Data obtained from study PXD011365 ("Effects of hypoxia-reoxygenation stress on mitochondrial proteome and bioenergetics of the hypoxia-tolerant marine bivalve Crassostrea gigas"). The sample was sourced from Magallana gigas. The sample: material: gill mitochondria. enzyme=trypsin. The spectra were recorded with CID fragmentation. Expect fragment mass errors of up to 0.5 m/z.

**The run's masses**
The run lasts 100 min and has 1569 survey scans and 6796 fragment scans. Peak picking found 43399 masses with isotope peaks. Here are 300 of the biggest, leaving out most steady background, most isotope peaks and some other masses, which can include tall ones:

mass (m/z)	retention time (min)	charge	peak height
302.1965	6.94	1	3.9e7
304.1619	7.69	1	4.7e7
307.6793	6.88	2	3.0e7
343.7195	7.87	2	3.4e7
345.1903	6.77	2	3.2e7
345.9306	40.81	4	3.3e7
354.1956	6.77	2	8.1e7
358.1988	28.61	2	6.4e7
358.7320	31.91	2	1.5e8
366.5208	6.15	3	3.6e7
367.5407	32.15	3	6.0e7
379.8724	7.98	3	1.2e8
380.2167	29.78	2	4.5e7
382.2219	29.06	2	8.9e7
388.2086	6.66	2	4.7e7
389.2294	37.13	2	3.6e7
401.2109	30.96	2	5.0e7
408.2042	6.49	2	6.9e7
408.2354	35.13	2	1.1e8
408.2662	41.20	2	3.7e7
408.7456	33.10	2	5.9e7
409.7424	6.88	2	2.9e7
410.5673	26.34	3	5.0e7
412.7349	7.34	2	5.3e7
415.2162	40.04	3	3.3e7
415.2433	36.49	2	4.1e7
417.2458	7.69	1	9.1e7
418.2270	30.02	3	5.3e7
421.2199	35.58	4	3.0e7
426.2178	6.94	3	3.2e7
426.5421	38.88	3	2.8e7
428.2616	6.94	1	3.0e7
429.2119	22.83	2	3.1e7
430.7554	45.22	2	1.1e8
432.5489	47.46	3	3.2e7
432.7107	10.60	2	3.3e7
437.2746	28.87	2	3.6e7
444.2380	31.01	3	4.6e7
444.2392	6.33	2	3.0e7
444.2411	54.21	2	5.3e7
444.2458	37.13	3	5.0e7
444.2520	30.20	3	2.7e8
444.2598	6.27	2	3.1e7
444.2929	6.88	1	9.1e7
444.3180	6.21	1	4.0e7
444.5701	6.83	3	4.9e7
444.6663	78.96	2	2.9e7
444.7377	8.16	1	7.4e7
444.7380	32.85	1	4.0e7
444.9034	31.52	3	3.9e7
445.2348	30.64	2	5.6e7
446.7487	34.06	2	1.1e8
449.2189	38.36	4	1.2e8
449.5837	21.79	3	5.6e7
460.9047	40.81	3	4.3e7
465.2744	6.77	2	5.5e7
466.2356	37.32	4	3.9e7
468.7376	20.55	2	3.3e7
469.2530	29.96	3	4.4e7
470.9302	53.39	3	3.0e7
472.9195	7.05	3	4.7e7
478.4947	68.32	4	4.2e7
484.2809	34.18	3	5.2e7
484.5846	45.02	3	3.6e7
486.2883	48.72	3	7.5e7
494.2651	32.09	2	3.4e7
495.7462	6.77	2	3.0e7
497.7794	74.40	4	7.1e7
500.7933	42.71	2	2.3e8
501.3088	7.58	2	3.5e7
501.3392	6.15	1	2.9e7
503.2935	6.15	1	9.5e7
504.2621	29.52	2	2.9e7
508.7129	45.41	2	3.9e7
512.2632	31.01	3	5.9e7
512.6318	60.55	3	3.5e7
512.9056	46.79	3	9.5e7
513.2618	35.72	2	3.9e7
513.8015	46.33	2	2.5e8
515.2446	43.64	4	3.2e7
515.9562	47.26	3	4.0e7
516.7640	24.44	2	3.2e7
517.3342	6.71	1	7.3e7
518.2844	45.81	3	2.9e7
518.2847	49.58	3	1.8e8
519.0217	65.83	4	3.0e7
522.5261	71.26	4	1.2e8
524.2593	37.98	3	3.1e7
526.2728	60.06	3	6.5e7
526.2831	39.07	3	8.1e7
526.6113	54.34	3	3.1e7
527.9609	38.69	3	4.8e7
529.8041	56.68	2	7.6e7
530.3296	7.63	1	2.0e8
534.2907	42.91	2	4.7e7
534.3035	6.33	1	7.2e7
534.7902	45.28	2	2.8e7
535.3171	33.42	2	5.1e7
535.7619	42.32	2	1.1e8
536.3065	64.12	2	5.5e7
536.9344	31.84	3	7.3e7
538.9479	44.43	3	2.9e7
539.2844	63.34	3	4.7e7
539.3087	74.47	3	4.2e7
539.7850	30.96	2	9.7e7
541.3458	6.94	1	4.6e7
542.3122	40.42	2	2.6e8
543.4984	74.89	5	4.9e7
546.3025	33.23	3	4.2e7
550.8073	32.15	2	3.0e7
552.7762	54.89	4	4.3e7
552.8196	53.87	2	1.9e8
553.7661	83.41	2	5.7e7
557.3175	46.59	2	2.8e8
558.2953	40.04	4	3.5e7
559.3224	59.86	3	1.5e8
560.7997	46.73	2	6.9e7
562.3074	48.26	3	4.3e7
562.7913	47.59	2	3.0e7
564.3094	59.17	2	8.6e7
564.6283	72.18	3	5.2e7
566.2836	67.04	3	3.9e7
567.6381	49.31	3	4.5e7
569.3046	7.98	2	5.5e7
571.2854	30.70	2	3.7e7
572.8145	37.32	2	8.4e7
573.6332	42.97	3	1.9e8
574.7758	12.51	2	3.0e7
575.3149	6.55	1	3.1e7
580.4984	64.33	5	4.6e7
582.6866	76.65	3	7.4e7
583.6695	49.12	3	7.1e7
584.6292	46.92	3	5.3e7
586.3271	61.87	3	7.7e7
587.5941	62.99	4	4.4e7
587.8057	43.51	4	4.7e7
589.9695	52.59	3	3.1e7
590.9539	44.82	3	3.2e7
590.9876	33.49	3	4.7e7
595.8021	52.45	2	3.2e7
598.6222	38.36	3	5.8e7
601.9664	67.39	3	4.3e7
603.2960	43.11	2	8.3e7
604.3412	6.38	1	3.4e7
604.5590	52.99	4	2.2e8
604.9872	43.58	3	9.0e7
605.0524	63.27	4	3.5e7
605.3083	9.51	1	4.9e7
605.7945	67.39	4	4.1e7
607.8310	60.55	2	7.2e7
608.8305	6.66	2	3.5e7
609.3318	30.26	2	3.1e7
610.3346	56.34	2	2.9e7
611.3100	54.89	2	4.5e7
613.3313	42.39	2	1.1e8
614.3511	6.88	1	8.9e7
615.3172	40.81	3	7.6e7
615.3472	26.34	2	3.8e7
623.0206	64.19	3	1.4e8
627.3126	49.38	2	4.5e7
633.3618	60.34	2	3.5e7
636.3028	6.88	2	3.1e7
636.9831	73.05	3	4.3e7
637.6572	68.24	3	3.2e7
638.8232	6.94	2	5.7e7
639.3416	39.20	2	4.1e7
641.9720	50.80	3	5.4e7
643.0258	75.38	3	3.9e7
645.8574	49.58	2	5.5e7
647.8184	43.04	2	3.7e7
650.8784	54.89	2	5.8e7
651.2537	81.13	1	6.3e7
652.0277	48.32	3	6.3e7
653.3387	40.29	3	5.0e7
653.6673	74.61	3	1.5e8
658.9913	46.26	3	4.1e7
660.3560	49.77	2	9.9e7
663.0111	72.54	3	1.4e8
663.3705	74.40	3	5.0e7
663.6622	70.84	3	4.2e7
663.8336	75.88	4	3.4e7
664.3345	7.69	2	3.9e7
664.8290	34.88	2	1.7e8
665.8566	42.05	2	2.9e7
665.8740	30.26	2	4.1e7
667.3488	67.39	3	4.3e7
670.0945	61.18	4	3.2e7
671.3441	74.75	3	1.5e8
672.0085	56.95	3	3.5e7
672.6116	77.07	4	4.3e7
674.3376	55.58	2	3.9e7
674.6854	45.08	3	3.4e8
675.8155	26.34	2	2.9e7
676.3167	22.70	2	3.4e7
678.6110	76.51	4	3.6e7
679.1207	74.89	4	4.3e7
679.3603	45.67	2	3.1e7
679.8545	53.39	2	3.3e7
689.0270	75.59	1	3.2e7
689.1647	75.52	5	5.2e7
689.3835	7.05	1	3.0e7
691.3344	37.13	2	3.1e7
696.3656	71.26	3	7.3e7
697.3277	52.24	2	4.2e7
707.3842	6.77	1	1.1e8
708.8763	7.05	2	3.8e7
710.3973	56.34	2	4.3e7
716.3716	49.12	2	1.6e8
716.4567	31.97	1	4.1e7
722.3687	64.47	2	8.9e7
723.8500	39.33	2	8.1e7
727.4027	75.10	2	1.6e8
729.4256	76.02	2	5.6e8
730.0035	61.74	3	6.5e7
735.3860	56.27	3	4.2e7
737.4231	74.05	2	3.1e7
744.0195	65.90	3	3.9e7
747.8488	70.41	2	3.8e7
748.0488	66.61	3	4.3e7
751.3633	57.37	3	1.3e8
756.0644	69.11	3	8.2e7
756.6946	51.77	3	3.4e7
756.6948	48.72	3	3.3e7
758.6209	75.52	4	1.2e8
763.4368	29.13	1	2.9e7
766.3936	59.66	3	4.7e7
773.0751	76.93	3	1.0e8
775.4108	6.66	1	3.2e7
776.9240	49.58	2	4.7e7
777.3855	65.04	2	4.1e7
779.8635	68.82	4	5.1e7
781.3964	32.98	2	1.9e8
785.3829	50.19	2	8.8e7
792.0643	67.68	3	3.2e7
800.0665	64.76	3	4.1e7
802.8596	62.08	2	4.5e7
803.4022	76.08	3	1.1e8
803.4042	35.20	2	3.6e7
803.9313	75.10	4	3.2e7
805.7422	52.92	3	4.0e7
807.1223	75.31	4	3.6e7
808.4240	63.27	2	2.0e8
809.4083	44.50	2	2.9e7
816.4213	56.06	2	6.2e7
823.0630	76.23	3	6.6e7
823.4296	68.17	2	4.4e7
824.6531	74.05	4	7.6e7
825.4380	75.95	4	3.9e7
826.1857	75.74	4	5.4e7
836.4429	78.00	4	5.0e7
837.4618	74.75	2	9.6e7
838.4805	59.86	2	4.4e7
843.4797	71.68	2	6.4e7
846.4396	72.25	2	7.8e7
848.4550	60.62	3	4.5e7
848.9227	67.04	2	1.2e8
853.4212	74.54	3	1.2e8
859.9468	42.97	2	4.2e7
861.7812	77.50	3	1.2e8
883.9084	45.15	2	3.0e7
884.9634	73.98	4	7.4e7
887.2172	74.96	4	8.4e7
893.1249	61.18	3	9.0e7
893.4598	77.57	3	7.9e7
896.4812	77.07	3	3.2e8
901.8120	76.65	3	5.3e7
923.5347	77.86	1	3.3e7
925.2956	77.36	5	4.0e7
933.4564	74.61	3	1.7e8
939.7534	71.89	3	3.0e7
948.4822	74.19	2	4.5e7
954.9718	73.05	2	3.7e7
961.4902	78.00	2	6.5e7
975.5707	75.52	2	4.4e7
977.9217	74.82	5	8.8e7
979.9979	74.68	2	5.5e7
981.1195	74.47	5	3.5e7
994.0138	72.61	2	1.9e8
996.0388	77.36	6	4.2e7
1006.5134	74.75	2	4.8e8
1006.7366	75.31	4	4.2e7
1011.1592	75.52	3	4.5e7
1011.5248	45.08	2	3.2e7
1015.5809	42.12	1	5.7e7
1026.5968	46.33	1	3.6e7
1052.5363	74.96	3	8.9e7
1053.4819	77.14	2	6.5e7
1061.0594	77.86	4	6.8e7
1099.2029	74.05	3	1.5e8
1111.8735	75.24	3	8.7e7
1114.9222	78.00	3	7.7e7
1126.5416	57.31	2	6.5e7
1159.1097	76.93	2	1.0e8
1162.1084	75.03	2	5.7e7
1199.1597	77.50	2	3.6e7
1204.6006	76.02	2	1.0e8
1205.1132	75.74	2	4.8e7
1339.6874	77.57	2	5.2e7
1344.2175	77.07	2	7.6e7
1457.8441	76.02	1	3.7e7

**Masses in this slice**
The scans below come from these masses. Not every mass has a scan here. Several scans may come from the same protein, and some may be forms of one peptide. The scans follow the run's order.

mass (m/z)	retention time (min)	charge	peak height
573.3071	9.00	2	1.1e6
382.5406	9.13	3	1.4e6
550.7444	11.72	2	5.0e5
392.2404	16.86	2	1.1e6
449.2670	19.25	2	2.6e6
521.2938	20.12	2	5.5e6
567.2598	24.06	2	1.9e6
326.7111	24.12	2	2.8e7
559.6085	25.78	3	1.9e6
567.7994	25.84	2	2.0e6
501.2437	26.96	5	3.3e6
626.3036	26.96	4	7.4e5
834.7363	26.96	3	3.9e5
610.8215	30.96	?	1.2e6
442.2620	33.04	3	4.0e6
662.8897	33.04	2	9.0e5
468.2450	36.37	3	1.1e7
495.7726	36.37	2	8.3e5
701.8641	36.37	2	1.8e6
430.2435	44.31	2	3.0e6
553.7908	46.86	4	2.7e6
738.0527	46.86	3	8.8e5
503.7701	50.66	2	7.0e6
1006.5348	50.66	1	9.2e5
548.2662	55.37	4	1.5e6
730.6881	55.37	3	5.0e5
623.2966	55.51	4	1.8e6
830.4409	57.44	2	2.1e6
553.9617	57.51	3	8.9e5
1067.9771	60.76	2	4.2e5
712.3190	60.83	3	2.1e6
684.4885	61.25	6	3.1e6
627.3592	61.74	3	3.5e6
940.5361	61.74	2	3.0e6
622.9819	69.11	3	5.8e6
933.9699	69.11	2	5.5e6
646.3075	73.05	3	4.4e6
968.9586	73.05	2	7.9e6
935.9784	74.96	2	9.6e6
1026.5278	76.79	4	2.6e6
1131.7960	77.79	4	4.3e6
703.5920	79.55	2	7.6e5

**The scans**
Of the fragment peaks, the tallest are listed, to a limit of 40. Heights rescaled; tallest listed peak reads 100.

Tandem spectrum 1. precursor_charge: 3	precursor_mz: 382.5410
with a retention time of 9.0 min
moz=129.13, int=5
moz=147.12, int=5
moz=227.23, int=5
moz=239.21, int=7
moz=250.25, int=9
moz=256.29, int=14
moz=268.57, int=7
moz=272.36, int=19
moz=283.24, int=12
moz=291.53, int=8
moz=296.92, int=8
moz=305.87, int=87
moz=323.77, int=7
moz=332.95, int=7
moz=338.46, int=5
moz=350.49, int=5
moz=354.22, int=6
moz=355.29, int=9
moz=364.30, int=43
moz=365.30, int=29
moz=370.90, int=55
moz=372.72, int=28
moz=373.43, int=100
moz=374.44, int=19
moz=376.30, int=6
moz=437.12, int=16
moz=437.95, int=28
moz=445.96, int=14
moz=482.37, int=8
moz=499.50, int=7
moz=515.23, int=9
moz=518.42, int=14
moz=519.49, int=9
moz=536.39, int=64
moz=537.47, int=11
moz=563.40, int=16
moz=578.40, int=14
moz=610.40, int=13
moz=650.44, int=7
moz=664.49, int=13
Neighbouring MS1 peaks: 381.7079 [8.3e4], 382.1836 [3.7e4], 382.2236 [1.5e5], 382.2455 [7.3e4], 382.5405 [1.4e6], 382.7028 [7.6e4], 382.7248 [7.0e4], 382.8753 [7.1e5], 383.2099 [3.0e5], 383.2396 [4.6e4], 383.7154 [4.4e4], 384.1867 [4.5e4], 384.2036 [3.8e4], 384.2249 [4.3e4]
Annotated peaks: b2-NH3 = 239.21, b2 = 256.29, y2 = 272.36, b5-H2O(2+) = 296.92, b5(2+) = 305.87, y5-H2O(2+) = 323.77, y5(2+) = 332.95, y3-H2O = 355.29, y3 = 373.43, y3+i = 374.44, b7(2+) = 437.95, y7(2+) = 445.96, b4 = 482.37, y4 = 536.39, y4+i = 537.47, b5 = 610.40, y5 = 664.49
Proposed peptide: VRPEQYTPR
Confidence: 0.99

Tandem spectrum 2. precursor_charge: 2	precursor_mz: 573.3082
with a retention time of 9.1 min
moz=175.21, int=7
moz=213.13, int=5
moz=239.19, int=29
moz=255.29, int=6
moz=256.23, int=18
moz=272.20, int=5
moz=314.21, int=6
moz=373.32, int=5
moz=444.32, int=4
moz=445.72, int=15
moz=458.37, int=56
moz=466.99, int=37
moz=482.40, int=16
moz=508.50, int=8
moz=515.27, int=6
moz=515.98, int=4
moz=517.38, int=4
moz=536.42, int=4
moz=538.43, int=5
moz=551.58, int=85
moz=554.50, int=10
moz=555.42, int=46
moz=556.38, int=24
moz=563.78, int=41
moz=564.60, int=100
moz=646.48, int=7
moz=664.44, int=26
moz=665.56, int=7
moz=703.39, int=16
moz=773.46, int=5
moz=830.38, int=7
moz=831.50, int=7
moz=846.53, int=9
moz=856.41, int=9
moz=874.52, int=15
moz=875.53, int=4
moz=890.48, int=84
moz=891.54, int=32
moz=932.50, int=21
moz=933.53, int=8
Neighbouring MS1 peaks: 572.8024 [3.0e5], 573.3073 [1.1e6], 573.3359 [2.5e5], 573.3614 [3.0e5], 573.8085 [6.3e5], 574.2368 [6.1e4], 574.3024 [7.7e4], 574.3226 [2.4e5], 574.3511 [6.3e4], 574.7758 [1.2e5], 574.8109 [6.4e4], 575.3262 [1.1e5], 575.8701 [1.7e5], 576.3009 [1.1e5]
Same neutral mass as scan 1, in a different charge state and at about the same time. The peaks in common include scan 1's b2, b4, y2, y3, y4, y5 and y7(2+).
Annotated peaks: y1 = 175.21, b2-NH3 = 239.19, y2-NH3 = 255.29, b2 = 256.23, y2 = 272.20, y3 = 373.32, y7(2+) = 445.72, b4 = 482.40, y4 = 536.42, prec-H2O(2+) = 564.60, y5-H2O = 646.48, y5 = 664.44, y5+i = 665.56, b6 = 773.46, a7 = 846.53, b7-H2O = 856.41, b7 = 874.52, b7+i = 875.53, y7 = 890.48, y7+i = 891.54
Proposed peptide: VRPEQYTPR
Confidence: 0.99

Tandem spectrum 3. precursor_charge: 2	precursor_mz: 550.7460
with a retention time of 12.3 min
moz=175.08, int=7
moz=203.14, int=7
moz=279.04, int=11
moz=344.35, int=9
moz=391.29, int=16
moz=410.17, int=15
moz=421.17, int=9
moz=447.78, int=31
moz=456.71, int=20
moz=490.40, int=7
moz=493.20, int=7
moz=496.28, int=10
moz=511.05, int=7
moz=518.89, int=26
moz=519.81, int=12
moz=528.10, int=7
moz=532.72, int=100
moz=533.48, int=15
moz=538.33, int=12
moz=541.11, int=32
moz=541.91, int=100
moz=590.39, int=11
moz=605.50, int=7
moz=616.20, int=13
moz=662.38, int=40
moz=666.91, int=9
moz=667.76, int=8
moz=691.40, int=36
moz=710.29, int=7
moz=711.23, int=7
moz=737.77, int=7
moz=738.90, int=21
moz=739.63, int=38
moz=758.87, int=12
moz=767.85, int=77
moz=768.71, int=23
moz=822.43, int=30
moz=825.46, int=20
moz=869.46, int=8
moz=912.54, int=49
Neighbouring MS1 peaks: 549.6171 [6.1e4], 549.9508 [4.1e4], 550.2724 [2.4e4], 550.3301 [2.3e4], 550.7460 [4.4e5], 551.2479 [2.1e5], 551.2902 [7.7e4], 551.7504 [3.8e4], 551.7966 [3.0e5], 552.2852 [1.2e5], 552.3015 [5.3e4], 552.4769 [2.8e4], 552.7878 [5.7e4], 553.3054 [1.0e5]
Annotated peaks: y1 = 175.08, y3 = 391.29, b4-H2O = 421.17, y8(2+) = 456.71, y4 = 490.40, b5 = 496.28, prec-H2O(2+) = 541.91, y5 = 605.50, y6 = 662.38, b7 = 710.29, y7 = 825.46, y8 = 912.54
Proposed peptide: STSYGDVSER
Confidence: 0.99

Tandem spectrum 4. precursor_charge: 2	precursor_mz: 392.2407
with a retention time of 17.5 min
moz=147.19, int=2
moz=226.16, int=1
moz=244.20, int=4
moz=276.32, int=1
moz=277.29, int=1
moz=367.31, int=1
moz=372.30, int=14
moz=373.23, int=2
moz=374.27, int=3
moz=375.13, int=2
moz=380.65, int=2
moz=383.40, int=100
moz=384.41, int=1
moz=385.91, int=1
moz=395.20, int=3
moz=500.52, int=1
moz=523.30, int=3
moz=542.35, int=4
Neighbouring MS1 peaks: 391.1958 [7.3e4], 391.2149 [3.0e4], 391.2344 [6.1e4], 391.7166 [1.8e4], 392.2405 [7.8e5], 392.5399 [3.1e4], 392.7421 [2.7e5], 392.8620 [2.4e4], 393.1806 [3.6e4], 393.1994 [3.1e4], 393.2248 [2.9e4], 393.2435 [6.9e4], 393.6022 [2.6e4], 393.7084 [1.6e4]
Annotated peaks: y2 = 244.20, y3 = 372.30, y3+i = 373.23, prec-H2O(2+) = 383.40, b4-NH3 = 395.20, b5-NH3 = 523.30, y5 = 542.35
Proposed peptide: QLGLQPK
Confidence: 0.99

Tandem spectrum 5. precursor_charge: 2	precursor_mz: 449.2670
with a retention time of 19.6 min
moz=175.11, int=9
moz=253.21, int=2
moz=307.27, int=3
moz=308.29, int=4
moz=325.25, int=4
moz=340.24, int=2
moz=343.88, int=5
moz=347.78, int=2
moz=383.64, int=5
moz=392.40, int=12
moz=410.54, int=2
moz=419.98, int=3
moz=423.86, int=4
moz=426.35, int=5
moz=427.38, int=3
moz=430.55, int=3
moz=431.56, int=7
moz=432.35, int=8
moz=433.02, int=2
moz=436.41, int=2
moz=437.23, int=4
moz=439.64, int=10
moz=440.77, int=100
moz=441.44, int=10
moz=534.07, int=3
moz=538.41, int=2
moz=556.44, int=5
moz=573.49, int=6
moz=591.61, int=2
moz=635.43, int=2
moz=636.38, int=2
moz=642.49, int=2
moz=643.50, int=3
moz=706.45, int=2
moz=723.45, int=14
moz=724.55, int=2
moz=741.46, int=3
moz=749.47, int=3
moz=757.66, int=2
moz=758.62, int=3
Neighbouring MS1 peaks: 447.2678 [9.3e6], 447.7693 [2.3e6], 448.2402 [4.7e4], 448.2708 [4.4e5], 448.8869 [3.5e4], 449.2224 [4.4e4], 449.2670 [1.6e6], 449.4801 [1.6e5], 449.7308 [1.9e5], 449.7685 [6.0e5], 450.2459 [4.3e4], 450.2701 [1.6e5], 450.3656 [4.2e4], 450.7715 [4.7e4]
Annotated peaks: no ion series assigned
Proposed peptide: no confident match

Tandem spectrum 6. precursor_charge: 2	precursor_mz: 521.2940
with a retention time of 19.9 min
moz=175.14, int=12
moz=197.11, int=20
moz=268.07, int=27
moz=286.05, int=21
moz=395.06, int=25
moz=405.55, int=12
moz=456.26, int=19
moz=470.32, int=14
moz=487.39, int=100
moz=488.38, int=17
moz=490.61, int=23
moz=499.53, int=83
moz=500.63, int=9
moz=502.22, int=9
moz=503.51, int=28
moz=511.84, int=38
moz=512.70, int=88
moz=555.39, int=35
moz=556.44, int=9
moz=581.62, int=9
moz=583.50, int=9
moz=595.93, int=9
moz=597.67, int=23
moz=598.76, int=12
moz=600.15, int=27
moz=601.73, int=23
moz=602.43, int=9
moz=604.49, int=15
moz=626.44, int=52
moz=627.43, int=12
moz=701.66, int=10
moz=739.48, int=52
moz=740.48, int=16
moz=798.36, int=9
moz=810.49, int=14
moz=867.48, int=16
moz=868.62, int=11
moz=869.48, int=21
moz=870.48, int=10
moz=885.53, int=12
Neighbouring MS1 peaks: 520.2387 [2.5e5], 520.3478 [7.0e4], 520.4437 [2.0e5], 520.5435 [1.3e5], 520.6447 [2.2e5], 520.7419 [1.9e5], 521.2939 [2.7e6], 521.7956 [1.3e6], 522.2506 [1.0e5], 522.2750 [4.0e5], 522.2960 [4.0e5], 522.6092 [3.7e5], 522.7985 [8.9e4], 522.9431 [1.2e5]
Annotated peaks: y1 = 175.14, b2-H2O = 197.11, b3-H2O = 268.07, b3 = 286.05, y4-NH3 = 470.32, y4 = 487.39, y4+i = 488.38, prec-H2O(2+) = 512.70, b5 = 555.39, b5+i = 556.44, y6-NH3 = 739.48, y6-NH3+i = 740.48, y7-NH3 = 810.49, b8 = 867.48, b8+i = 868.62
Proposed peptide: [Acetyl]-ATALRPNTR
Confidence: 0.90

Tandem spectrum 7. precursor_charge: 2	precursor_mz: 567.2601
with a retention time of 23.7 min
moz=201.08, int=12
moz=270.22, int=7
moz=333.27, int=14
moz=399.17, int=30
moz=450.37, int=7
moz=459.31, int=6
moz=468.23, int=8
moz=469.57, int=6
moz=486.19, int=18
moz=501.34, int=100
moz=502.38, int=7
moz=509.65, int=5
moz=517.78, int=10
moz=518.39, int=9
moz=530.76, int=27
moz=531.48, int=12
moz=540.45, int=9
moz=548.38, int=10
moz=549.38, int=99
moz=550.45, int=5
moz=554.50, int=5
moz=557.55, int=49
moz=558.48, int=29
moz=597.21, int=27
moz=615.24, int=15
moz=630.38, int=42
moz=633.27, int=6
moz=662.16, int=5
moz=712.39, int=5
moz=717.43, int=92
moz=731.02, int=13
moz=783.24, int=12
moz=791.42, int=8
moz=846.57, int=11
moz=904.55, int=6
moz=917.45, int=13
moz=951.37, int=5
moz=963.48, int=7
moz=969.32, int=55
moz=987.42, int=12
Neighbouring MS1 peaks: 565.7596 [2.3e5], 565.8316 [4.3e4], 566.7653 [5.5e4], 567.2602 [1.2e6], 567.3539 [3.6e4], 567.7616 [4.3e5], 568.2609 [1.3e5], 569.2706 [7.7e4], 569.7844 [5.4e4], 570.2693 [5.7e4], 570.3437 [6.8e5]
Annotated peaks: b3-H2O = 270.22, y2 = 333.27, b4-H2O = 399.17, y8-H2O(2+) = 450.37, y8(2+) = 459.31, b5-H2O = 486.19, y4 = 501.34, y4+i = 502.38, b6-H2O = 615.24, y5 = 630.38, b6 = 633.27, b7-H2O = 712.39, y6 = 717.43, y7 = 846.57, y8 = 917.45, b9 = 987.42
Proposed peptide: ESAESEPAWK
Confidence: 0.99

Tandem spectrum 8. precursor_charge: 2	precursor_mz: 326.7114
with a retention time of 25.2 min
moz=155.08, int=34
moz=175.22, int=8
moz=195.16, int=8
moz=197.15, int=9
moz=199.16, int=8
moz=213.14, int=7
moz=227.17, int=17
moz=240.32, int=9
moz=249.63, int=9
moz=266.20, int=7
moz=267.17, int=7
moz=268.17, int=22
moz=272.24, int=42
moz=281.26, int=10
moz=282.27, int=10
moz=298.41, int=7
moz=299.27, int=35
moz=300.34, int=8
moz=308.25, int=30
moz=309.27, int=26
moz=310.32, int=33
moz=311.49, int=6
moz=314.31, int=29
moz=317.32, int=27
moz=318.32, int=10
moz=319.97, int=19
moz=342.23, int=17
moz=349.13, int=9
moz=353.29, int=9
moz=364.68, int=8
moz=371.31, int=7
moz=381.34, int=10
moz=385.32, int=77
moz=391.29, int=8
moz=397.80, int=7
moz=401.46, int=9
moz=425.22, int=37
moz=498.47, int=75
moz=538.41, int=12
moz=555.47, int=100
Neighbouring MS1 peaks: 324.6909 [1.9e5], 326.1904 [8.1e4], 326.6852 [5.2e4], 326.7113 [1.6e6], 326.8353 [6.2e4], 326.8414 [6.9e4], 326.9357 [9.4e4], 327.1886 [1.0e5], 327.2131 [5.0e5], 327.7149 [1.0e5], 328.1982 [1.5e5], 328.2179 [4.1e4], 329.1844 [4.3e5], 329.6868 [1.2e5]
Annotated peaks: no ion series assigned
Proposed peptide: not identified

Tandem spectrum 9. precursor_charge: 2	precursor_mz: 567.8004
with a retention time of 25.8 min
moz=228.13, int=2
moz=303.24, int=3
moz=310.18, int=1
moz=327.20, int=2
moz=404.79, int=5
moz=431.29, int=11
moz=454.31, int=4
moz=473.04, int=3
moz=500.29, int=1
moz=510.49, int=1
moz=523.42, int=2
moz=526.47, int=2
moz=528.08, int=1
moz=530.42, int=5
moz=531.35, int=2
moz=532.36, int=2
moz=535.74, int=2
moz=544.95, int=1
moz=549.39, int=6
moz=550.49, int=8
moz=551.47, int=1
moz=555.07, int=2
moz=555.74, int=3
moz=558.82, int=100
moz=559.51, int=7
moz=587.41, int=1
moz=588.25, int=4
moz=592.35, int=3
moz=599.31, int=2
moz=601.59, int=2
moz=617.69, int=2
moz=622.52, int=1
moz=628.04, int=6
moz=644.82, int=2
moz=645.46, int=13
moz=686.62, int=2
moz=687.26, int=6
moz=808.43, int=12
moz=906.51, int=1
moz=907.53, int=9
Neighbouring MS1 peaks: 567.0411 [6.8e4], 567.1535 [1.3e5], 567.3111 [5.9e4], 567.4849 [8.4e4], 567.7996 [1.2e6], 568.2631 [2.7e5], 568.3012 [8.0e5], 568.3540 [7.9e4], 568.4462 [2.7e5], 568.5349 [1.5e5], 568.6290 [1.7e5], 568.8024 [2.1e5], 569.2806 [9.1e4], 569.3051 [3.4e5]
Annotated peaks: y2 = 303.24, y6(2+) = 404.79, y3 = 431.29, y7(2+) = 454.31, y4 = 530.42, y4+i = 531.35, prec-H2O(2+) = 558.82, b5-NH3 = 588.25, y5 = 645.46, y6 = 808.43, y7 = 907.53
Proposed peptide: QVVYDVQQR
Confidence: 0.99

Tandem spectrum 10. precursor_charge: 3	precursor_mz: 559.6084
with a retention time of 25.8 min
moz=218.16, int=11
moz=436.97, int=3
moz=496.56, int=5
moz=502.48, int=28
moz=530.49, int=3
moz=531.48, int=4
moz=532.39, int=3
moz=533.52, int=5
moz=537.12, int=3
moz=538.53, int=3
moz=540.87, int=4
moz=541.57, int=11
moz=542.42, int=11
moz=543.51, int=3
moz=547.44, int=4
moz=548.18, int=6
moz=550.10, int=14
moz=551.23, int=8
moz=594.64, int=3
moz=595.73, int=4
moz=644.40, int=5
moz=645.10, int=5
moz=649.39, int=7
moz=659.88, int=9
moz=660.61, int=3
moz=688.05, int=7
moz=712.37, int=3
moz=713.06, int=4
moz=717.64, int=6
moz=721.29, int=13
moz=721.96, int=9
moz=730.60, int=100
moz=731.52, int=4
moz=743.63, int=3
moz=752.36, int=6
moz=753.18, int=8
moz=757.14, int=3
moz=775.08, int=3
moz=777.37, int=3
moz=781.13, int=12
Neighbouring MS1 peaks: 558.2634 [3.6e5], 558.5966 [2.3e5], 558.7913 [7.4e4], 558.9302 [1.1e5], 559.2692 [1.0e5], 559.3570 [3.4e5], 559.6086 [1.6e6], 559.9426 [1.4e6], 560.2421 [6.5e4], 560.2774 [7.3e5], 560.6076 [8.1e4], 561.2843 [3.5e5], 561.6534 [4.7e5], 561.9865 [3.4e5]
Annotated peaks: no ion series assigned
Proposed peptide: unknown

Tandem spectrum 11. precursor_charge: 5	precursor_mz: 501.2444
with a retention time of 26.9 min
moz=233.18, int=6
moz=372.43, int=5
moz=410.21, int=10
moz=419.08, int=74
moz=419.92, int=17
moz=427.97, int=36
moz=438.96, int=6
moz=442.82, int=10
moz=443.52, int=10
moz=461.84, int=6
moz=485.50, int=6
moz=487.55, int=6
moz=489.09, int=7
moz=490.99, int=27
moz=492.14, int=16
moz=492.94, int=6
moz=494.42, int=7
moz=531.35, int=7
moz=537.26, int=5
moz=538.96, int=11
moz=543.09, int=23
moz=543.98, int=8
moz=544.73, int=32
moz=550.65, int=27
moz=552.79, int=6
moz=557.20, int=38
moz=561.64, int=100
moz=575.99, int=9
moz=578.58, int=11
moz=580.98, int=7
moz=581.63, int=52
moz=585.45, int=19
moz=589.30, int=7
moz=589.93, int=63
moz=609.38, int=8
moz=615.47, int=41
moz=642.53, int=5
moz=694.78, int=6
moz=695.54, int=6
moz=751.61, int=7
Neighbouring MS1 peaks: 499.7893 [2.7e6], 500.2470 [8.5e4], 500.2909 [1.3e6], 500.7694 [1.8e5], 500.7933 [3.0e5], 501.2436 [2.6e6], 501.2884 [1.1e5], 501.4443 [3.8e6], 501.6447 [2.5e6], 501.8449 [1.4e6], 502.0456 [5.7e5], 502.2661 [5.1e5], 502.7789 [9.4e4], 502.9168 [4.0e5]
Annotated peaks: a2 = 233.18, y7(2+) = 427.97, b7(2+) = 438.96, b4 = 531.35, y13(3+) = 543.09, y9(2+) = 578.58, y14(3+) = 581.63, y5 = 589.30
Proposed peptide: FLRNETDNQTKWDQHSNNVR
Confidence: 0.98

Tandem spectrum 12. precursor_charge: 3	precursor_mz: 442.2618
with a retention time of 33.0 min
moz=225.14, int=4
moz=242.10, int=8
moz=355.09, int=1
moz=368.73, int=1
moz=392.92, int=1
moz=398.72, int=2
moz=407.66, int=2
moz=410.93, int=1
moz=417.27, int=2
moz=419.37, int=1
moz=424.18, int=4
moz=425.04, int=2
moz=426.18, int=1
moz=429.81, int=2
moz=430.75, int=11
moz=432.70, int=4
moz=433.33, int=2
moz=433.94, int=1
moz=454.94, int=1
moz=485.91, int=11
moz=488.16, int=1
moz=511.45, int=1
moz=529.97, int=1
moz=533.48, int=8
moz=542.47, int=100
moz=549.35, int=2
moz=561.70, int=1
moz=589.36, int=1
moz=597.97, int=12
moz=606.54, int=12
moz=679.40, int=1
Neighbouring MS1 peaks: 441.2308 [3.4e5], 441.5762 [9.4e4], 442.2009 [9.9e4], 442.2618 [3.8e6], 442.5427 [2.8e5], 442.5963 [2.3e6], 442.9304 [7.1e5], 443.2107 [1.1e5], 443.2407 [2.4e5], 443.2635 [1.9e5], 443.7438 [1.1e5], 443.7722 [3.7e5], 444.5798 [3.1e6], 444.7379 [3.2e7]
Annotated peaks: b2-NH3 = 225.14, b2 = 242.10, y3 = 417.27, y8(2+) = 485.91, y9-H2O(2+) = 533.48, y9(2+) = 542.47, y10(2+) = 606.54
Proposed peptide: LQIRPQTALER
Confidence: 0.99

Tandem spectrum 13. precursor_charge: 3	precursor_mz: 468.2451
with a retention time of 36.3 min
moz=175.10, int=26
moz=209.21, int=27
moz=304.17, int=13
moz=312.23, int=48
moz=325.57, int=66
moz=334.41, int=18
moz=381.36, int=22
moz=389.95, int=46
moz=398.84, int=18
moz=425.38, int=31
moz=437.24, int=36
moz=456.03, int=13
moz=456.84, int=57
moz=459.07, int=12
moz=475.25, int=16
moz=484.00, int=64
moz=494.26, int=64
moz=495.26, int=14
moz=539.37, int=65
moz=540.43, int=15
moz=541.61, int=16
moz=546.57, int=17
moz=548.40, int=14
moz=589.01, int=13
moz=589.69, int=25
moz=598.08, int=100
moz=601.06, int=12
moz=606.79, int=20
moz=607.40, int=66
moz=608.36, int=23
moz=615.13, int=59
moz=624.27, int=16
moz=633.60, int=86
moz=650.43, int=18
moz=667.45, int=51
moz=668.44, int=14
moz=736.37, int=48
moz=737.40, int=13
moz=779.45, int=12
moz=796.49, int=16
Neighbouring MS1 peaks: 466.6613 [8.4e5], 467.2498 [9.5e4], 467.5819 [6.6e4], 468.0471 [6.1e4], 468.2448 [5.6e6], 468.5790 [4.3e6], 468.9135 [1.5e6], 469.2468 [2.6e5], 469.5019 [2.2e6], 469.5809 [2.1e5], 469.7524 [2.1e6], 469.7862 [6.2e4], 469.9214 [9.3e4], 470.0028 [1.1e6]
Annotated peaks: y1 = 175.10, b2 = 209.21, y2 = 312.23, y5(2+) = 334.41, y6(2+) = 398.84, y3 = 425.38, b4 = 437.24, y8(2+) = 484.00, b5 = 494.26, b5+i = 495.26, y4 = 539.37, y4+i = 540.43, y9(2+) = 541.61, b10(2+) = 546.57, y10-H2O(2+) = 589.01, y10(2+) = 598.08, b6 = 607.40, b6+i = 608.36, b11(2+) = 615.13, y11(2+) = 633.60, y5-NH3 = 650.43, y5 = 667.45, y5+i = 668.44, b7 = 736.37, b7+i = 737.40, y6-NH3 = 779.45, y6 = 796.49
Proposed peptide: HALDGLEQNLHR
Confidence: 0.99

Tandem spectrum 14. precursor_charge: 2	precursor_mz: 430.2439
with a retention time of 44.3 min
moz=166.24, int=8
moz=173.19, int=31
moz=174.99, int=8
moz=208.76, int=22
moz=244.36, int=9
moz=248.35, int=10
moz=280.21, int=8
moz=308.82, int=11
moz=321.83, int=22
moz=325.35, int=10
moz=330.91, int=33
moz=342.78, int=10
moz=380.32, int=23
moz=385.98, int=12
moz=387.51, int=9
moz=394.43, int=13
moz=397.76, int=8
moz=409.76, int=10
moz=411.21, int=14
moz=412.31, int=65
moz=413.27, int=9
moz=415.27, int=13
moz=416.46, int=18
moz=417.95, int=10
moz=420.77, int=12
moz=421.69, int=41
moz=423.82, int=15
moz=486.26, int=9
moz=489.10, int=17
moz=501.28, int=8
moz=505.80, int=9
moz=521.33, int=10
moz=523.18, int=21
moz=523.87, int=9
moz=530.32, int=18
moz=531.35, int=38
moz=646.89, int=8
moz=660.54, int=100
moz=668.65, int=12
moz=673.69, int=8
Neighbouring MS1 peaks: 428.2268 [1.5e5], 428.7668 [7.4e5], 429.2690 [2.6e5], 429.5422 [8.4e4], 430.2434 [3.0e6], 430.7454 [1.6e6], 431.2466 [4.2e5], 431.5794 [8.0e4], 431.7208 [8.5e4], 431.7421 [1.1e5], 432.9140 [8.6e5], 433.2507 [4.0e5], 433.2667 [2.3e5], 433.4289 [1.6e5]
Annotated peaks: no ion series assigned
Proposed peptide: no confident match

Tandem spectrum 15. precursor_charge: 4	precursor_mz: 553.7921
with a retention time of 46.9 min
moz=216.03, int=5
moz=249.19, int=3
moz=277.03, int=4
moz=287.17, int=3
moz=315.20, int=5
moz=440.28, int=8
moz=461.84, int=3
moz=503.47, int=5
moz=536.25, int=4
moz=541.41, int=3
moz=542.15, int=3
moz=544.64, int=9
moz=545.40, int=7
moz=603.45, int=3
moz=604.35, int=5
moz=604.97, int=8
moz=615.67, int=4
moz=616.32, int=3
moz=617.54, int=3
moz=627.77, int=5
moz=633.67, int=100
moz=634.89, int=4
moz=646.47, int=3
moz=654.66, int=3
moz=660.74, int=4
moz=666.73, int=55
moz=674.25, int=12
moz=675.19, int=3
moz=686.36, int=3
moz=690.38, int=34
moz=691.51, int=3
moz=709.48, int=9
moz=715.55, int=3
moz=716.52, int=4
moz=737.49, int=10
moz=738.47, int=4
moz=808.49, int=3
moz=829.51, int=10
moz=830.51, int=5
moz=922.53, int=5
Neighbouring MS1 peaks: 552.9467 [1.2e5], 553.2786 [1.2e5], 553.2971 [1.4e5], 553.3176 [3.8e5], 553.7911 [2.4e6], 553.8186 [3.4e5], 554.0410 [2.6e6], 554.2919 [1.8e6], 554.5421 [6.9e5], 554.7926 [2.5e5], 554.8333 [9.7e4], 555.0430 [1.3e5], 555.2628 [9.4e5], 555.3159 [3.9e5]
Annotated peaks: b3 = 216.03, b4 = 315.20, y17(3+) = 633.67, y18(3+) = 666.73, y19(3+) = 690.38, y20(3+) = 709.48
Proposed peptide: SGAVSTSDLDSKDVFIVDTKK
Confidence: 0.90

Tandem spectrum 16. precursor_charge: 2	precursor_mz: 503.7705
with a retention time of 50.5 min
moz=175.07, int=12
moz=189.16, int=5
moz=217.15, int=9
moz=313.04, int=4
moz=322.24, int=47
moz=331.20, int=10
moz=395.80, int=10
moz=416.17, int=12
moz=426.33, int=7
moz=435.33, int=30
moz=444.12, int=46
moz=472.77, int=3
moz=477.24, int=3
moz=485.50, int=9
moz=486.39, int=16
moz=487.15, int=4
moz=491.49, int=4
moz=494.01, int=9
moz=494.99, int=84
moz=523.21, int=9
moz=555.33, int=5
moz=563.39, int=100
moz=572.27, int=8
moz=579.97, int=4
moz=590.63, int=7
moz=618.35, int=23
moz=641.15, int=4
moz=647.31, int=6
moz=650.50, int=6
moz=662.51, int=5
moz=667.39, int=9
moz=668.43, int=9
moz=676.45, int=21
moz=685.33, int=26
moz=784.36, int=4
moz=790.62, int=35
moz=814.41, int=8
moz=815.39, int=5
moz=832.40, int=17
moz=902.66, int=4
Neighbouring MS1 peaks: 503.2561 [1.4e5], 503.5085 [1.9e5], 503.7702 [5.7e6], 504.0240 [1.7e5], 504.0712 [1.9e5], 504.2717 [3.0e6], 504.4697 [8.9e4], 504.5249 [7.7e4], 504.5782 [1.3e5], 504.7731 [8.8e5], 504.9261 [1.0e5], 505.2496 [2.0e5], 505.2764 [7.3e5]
Annotated peaks: y1 = 175.07, a2 = 189.16, b2 = 217.15, b3-H2O = 313.04, y2 = 322.24, b3 = 331.20, y6(2+) = 395.80, b4-H2O = 426.33, y3 = 435.33, b4 = 444.12, prec-H2O(2+) = 494.99, b5-NH3 = 555.33, y4 = 563.39, b5 = 572.27, b6-H2O = 667.39, b6-NH3 = 668.43, y5 = 676.45, b6 = 685.33, y6 = 790.62, b7-H2O = 814.41, b7 = 832.40
Proposed peptide: DTNIQLFR
Confidence: 0.99

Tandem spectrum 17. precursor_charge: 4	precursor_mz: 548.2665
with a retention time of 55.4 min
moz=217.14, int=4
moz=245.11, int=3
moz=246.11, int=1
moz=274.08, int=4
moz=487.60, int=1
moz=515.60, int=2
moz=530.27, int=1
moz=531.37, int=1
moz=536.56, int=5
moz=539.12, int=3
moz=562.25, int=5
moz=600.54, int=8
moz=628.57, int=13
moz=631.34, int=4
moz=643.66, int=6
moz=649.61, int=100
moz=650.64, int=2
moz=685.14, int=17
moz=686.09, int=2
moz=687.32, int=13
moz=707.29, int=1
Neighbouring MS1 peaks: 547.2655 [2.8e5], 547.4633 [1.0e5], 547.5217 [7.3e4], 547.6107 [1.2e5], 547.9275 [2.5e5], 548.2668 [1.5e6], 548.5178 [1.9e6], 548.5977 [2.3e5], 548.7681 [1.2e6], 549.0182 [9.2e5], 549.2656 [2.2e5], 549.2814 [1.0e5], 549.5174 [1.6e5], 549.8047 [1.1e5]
Annotated peaks: a2 = 217.14, b2 = 245.11, y15(3+) = 600.54, y10(2+) = 628.57, y16(3+) = 649.61, y17(3+) = 687.32
Proposed peptide: MIFDGQNEMHNTLKELNR
Confidence: 0.90

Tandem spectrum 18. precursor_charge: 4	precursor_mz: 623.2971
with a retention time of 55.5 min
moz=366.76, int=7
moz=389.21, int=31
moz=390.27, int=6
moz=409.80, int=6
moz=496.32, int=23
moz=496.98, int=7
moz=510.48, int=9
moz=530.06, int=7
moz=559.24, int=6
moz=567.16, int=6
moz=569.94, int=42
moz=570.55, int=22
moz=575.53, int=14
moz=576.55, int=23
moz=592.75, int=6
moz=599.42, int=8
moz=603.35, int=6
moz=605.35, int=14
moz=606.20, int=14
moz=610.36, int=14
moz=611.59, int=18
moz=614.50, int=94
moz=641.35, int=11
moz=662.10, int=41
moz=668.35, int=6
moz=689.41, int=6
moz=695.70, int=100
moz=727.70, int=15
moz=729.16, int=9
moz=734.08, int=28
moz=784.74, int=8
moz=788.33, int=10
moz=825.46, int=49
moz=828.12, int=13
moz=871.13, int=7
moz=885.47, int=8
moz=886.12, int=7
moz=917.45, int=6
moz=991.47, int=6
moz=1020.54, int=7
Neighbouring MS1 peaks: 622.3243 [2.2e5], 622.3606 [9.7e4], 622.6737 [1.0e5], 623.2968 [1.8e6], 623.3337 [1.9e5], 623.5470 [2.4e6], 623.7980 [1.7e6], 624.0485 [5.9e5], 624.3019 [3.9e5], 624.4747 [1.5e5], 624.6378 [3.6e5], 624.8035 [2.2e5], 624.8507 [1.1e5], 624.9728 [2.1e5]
Annotated peaks: y6(2+) = 366.76, b3-H2O = 389.21, b3-H2O+i = 390.27, y9(2+) = 496.32, y10(2+) = 569.94, y12(2+) = 662.10, y18(3+) = 695.70, y13(2+) = 727.70, y19(3+) = 734.08, y14(2+) = 784.74, y20(3+) = 788.33, y15(2+) = 828.12, y16(2+) = 885.47, y8-NH3 = 917.45, y9 = 991.47, b8-NH3 = 1020.54
Proposed peptide: QYDWKDSNMALFGSDTEKQVK
Confidence: 0.99

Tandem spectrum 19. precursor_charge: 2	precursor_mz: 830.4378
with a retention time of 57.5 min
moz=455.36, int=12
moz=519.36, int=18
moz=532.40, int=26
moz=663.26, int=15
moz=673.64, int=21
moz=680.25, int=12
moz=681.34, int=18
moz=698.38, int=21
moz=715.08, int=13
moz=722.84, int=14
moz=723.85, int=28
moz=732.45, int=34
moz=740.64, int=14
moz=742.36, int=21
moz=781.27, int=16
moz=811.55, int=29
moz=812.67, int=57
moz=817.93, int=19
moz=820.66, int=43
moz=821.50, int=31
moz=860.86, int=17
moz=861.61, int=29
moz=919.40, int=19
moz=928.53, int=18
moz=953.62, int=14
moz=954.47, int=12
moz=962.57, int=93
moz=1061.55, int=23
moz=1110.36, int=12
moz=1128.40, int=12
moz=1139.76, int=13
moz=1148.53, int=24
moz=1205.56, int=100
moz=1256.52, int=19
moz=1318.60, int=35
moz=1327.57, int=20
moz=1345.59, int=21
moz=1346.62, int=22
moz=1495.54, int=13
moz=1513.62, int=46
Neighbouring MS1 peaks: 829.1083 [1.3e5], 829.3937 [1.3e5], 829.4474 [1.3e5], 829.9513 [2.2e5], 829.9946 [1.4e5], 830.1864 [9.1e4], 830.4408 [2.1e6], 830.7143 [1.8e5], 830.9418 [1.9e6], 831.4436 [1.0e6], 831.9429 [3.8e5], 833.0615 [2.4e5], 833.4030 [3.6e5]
Annotated peaks: b4 = 455.36, y4 = 532.40, b7-H2O = 680.25, b7-NH3 = 681.34, b7 = 698.38, y13(2+) = 723.85, y6 = 732.45, b8-H2O or y14(2+) = 781.27, y7 = 861.61, b9 = 928.53, y8 = 962.57, y9 = 1061.55, b11 = 1128.40, y10 = 1148.53, y11 = 1205.56, b12 = 1256.52, y12 = 1318.60, b13 = 1327.57, b14 = 1513.62
Proposed peptide: VNQIGSVTESIQAWK
Confidence: 0.99

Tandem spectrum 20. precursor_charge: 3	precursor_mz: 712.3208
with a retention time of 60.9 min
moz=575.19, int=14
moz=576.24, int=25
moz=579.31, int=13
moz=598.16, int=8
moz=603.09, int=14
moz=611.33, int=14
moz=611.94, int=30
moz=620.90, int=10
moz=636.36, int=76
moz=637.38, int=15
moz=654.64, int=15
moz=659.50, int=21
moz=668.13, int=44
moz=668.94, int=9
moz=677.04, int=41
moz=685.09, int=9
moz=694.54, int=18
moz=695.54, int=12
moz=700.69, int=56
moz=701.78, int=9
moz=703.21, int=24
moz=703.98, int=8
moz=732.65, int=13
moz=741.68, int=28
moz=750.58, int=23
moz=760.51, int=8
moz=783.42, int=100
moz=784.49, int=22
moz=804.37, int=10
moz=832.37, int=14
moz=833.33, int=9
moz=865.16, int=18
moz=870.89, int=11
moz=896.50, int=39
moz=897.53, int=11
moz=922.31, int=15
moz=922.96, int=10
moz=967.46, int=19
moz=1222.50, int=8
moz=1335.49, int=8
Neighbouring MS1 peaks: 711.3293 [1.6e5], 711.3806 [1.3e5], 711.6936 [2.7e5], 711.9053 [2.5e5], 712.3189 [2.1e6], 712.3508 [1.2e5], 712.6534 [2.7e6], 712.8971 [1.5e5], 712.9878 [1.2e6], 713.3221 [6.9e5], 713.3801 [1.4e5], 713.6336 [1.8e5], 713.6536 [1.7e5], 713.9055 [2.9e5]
Annotated peaks: b4-H2O = 575.19, y5 = 579.31, b10-H2O(2+) = 611.33, y6 = 636.36, y6+i = 637.38, b11-H2O(2+) = 668.13, b11(2+) = 677.04, b12(2+) = 750.58, y7 = 783.42, y7+i = 784.49, y15(2+) = 865.16, b15-H2O(2+) = 870.89, y8 = 896.50, y8+i = 897.53, y9 = 967.46, b10-NH3 = 1222.50, b11-NH3 = 1335.49
Proposed peptide: QYDWKDSNMALFGSDTEK
Confidence: 0.90

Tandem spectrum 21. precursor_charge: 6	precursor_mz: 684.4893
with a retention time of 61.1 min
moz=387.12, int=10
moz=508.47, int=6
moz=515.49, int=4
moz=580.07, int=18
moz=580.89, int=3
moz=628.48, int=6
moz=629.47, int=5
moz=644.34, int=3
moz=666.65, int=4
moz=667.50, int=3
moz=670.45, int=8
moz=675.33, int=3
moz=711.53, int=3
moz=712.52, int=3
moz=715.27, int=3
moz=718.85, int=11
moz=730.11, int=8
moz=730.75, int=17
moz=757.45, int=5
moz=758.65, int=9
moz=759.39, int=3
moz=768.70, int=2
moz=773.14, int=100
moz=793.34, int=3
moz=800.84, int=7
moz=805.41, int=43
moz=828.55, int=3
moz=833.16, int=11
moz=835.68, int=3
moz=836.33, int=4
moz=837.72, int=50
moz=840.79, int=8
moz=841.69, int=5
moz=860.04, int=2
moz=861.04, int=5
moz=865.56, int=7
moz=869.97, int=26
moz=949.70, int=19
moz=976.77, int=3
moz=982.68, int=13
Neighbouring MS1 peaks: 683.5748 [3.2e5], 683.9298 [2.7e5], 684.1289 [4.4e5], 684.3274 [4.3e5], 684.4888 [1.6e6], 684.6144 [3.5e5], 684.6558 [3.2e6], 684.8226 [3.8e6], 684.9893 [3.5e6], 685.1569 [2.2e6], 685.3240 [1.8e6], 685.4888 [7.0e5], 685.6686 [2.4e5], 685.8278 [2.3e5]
Annotated peaks: b5 = 515.49, y10(2+) = 580.07, b6 = 628.48, b7 = 757.45
Proposed peptide: AKSEVLEEEGLSQSHEFYHALTEDDVPDEAENMKPK
Confidence: 0.60

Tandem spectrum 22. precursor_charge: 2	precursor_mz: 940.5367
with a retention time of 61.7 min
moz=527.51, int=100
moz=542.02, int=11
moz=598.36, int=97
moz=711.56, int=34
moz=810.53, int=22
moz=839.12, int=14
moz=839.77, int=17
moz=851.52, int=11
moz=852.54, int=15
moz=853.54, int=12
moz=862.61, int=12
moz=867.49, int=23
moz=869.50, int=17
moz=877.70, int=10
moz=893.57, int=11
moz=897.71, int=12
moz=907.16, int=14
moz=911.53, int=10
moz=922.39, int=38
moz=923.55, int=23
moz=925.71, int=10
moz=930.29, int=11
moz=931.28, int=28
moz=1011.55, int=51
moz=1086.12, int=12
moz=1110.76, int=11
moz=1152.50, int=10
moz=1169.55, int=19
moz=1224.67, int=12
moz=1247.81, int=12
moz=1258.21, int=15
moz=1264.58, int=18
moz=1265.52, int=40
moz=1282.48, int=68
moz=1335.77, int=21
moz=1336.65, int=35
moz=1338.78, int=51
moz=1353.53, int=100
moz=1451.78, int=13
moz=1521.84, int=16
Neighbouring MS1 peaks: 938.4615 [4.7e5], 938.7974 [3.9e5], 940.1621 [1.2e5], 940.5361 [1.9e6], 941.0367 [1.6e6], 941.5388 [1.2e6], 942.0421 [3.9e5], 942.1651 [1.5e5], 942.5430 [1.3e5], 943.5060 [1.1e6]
Annotated peaks: y5 = 527.51, y6 = 598.36, y7 = 711.56, y8 = 810.53, b9-H2O = 851.52, b9-NH3 = 852.54, y17(2+) = 862.61, b9 = 869.50, y9 = 897.71, y10 = 1011.55, y11 = 1110.76, b12-NH3 = 1152.50, b12 = 1169.55, y12 = 1224.67, b13-H2O = 1264.58, b13 = 1282.48, b14-H2O = 1335.77, b14-NH3 = 1336.65, y13 = 1338.78, b14 = 1353.53, y14 = 1451.78, b16 = 1521.84
Proposed peptide: GVSNAINNVNSVIAPALVK
Confidence: 0.99

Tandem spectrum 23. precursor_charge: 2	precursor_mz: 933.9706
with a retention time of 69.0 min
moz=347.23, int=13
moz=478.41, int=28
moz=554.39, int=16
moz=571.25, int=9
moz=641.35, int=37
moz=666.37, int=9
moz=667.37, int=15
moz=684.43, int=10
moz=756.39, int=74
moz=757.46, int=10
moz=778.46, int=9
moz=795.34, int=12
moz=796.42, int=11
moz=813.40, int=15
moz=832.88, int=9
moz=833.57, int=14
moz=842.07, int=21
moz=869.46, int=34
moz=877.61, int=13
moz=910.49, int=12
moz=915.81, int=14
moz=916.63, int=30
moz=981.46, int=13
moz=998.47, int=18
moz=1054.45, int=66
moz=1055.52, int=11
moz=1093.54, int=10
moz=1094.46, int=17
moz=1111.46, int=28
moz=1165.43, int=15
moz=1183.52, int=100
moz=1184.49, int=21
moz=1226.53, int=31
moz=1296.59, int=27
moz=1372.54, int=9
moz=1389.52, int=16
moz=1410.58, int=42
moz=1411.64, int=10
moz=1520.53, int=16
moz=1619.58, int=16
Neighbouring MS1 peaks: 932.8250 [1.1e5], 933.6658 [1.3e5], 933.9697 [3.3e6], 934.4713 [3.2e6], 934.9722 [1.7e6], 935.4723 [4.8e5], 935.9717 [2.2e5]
Annotated peaks: y3 = 347.23, y4 = 478.41, b6-NH3 = 554.39, b6 = 571.25, y5 = 641.35, b7-H2O = 666.37, b7-NH3 = 667.37, b7 = 684.43, y6 = 756.39, y6+i = 757.46, b8-H2O = 795.34, b8 = 813.40, y15-H2O(2+) = 832.88, y15(2+) = 842.07, y7 = 869.46, y16(2+) = 877.61, b9-NH3 = 910.49, b10-NH3 = 981.46, b10 = 998.47, y9 = 1054.45, y9+i = 1055.52, b11-H2O = 1093.54, b11-NH3 = 1094.46, b11 = 1111.46, y10-H2O = 1165.43, y10 = 1183.52, y10+i = 1184.49, b12 = 1226.53, y11 = 1296.59, b13-NH3 = 1372.54, b13 = 1389.52, y12 = 1410.58, y12+i = 1411.64, b14 = 1520.53, b15 = 1619.58
Proposed peptide: IAGSQNLENAIDYMVTK
Confidence: 0.99

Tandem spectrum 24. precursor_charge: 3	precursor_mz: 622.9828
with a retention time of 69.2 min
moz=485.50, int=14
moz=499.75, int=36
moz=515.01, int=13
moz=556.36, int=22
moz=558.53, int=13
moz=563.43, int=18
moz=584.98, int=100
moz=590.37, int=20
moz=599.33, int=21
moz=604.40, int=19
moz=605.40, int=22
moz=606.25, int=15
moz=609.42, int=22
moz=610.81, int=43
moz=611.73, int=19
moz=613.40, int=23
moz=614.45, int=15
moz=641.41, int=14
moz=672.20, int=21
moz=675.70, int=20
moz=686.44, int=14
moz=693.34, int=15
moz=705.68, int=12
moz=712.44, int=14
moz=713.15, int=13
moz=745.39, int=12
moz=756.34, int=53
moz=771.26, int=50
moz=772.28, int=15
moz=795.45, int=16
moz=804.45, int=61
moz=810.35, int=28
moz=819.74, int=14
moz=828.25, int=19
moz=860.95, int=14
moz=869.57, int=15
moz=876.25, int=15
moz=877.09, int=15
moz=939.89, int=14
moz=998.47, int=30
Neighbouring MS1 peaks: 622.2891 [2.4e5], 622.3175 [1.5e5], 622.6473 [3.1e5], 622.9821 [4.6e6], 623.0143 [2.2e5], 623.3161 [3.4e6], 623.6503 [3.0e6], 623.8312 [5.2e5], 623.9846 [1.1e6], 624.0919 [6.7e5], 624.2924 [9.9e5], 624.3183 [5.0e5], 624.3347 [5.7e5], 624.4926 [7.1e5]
Same neutral mass as scan 23, in a different charge state and at about the same time. Shared peaks include scan 23's b10, y5, y6 and y7.
Annotated peaks: b10(2+) = 499.75, b11(2+) = 556.36, y5 = 641.41, y6 = 756.34, b15(2+) = 810.35, b16(2+) = 860.95, y7 = 869.57, b10 = 998.47
Proposed peptide: IAGSQNLENAIDYMVTK
Confidence: 0.90

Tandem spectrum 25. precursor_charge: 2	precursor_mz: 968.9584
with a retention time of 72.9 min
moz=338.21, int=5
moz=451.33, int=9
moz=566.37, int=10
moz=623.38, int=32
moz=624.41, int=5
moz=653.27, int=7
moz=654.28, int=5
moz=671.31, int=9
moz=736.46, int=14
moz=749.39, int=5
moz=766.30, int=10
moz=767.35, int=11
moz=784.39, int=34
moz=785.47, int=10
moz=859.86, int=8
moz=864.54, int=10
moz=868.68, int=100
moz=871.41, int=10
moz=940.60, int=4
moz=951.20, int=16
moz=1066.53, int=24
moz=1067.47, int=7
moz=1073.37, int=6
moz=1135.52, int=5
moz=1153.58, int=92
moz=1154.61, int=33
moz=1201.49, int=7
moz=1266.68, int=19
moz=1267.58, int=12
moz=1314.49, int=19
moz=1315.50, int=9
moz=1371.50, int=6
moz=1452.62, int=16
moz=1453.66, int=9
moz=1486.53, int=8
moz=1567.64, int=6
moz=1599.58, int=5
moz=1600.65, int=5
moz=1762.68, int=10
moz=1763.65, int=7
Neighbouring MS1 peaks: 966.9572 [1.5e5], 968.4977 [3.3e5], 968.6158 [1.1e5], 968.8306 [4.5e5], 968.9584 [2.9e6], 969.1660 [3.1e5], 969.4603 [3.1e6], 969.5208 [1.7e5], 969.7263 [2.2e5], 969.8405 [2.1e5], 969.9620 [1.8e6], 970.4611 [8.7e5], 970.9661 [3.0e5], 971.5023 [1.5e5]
Annotated peaks: y2 = 338.21, y3 = 451.33, y4 = 566.37, y5 = 623.38, y5+i = 624.41, b6-H2O = 653.27, b6 = 671.31, y6 = 736.46, b7-H2O = 766.30, b7-NH3 = 767.35, b7 = 784.39, b7+i = 785.47, y7 = 864.54, y15(2+) = 868.68, b8 = 871.41, b9-H2O = 940.60, y9 = 1066.53, y9+i = 1067.47, b10 = 1073.37, y10-H2O = 1135.52, y10 = 1153.58, y10+i = 1154.61, b11 = 1201.49, y11 = 1266.68, y11+i = 1267.58, b12 = 1314.49, b12+i = 1315.50, b13 = 1371.50, y12 = 1452.62, y12+i = 1453.66, b14 = 1486.53, y13 = 1567.64, b15 = 1599.58, b15+i = 1600.65, b16 = 1762.68, b16+i = 1763.65
Proposed peptide: SNPADWISSDQLGDLYR
Confidence: 0.99

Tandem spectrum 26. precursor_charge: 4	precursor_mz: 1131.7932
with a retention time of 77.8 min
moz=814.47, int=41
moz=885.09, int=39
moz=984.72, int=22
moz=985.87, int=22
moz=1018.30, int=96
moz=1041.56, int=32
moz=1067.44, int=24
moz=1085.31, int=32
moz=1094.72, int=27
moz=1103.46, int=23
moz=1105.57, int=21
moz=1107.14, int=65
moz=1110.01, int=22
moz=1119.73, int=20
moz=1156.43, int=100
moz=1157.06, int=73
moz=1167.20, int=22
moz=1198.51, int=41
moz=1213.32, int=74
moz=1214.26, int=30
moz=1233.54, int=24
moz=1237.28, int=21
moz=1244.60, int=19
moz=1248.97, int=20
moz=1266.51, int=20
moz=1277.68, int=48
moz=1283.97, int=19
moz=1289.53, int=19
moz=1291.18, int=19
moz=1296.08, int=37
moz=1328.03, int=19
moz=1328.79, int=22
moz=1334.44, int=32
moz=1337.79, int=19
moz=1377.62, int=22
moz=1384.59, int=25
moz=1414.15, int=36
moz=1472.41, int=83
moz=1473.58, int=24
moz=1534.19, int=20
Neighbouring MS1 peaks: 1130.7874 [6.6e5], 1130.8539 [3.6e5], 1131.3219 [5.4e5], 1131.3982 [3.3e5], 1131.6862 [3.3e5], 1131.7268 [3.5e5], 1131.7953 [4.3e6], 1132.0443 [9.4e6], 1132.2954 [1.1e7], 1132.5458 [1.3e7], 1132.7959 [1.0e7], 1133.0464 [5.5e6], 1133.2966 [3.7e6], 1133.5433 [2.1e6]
Annotated peaks: no ion series assigned
Proposed peptide: unidentified

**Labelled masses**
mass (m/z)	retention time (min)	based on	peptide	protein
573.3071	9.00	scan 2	VRPEQYTPR	Actin-modulator (A0A8W8M5G4)
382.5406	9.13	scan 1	VRPEQYTPR	Actin-modulator (A0A8W8M5G4)
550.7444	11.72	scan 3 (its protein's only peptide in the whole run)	STSYGDVSER	Polypeptide N-acetylgalactosaminyltransferase (K1R324) (rests on one peptide)
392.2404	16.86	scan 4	QLGLQPK	Carboxypeptidase Q (A0A8W8HW00)
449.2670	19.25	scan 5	unknown	-
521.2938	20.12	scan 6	[Acetyl]-ATALRPNTR	Peptidase S54 rhomboid domain-containing protein (A0A8W8KQF2)
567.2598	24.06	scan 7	ESAESEPAWK	Actin-modulator (A0A8W8M5G4)
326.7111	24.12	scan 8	unknown	-
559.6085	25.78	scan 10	unknown	-
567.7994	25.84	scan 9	QVVYDVQQR	Protein ERGIC-53 (K1Q3U3)
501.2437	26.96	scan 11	FLRNETDNQTKWDQHSNNVR	Peptidase S54 rhomboid domain-containing protein (A0A8W8KQF2)
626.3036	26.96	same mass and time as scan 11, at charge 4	FLRNETDNQTKWDQHSNNVR	Peptidase S54 rhomboid domain-containing protein (A0A8W8KQF2)
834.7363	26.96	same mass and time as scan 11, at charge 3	FLRNETDNQTKWDQHSNNVR	Peptidase S54 rhomboid domain-containing protein (A0A8W8KQF2)
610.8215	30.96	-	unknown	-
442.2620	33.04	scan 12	LQIRPQTALER	Peptidase S54 rhomboid domain-containing protein (A0A8W8KQF2)
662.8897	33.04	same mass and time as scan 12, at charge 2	LQIRPQTALER	Peptidase S54 rhomboid domain-containing protein (A0A8W8KQF2)
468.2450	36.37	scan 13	HALDGLEQNLHR	Peptidase S54 rhomboid domain-containing protein (A0A8W8KQF2)
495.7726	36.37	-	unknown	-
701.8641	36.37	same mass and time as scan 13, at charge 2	HALDGLEQNLHR	Peptidase S54 rhomboid domain-containing protein (A0A8W8KQF2)
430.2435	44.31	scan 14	unknown	-
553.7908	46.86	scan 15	SGAVSTSDLDSKDVFIVDTKK	Actin-modulator (A0A8W8M5G4)
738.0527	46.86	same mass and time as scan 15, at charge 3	SGAVSTSDLDSKDVFIVDTKK	Actin-modulator (A0A8W8M5G4)
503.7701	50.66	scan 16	DTNIQLFR	Actin-modulator (A0A8W8M5G4)
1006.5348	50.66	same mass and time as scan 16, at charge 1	DTNIQLFR	Actin-modulator (A0A8W8M5G4)
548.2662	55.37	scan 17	MIFDGQNEMHNTLKELNR	Protein ERGIC-53 (K1Q3U3)
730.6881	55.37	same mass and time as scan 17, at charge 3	MIFDGQNEMHNTLKELNR	Protein ERGIC-53 (K1Q3U3)
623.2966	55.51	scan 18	QYDWKDSNMALFGSDTEKQVK	Actin-modulator (A0A8W8M5G4)
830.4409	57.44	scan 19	VNQIGSVTESIQAWK	Enolase (A0A8W8KBH8)
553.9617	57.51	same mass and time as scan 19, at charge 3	VNQIGSVTESIQAWK	Enolase (A0A8W8KBH8)
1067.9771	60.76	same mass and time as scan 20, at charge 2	QYDWKDSNMALFGSDTEK	Actin-modulator (A0A8W8M5G4)
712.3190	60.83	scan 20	QYDWKDSNMALFGSDTEK	Actin-modulator (A0A8W8M5G4)
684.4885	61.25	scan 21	AKSEVLEEEGLSQSHEFYHALTEDDVPDEAENMKPK (uncertain)	Actin-modulator (A0A8W8M5G4), if the peptide is right
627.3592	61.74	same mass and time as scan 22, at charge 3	GVSNAINNVNSVIAPALVK	Enolase (A0A8W8KBH8)
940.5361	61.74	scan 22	GVSNAINNVNSVIAPALVK	Enolase (A0A8W8KBH8)
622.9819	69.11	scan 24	IAGSQNLENAIDYMVTK	Carboxypeptidase Q (A0A8W8HW00)
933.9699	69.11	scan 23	IAGSQNLENAIDYMVTK	Carboxypeptidase Q (A0A8W8HW00)
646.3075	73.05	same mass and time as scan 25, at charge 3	SNPADWISSDQLGDLYR	Enolase (A0A8W8KBH8)
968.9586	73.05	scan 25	SNPADWISSDQLGDLYR	Enolase (A0A8W8KBH8)
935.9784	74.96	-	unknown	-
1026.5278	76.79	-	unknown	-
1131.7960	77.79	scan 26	unknown	-
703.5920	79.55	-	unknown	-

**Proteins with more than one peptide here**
- Scans 1, 2, 7, 15, 16, 18 and 20: 6 peptides of Actin-modulator (A0A8W8M5G4, Magallana gigas). These scans cover residues 9-29, 31-40, 159-167, 271-278 and 293-313 of its 367 residues. Scan 21 may belong here too.
- Scans 4, 23 and 24: 2 peptides of Carboxypeptidase Q (A0A8W8HW00, Magallana gigas). These scans cover residues 74-90 and 315-321 of its 467 residues.
- Scans 6, 11, 12 and 13: 4 peptides of Peptidase S54 rhomboid domain-containing protein (A0A8W8KQF2, Magallana gigas). These scans cover residues 726-734, 767-786, 1084-1095 and 1120-1130 of its 1146 residues.
- Scans 9 and 17: 2 peptides of Protein ERGIC-53 (CGI_10020769, K1Q3U3, Magallana gigas). These scans cover residues 321-338 and 402-410 of its 507 residues.
- Scans 19, 22 and 25: 3 peptides of Enolase (A0A8W8KBH8, Magallana gigas). These scans cover residues 61-79, 266-282 and 345-359 of its 433 residues.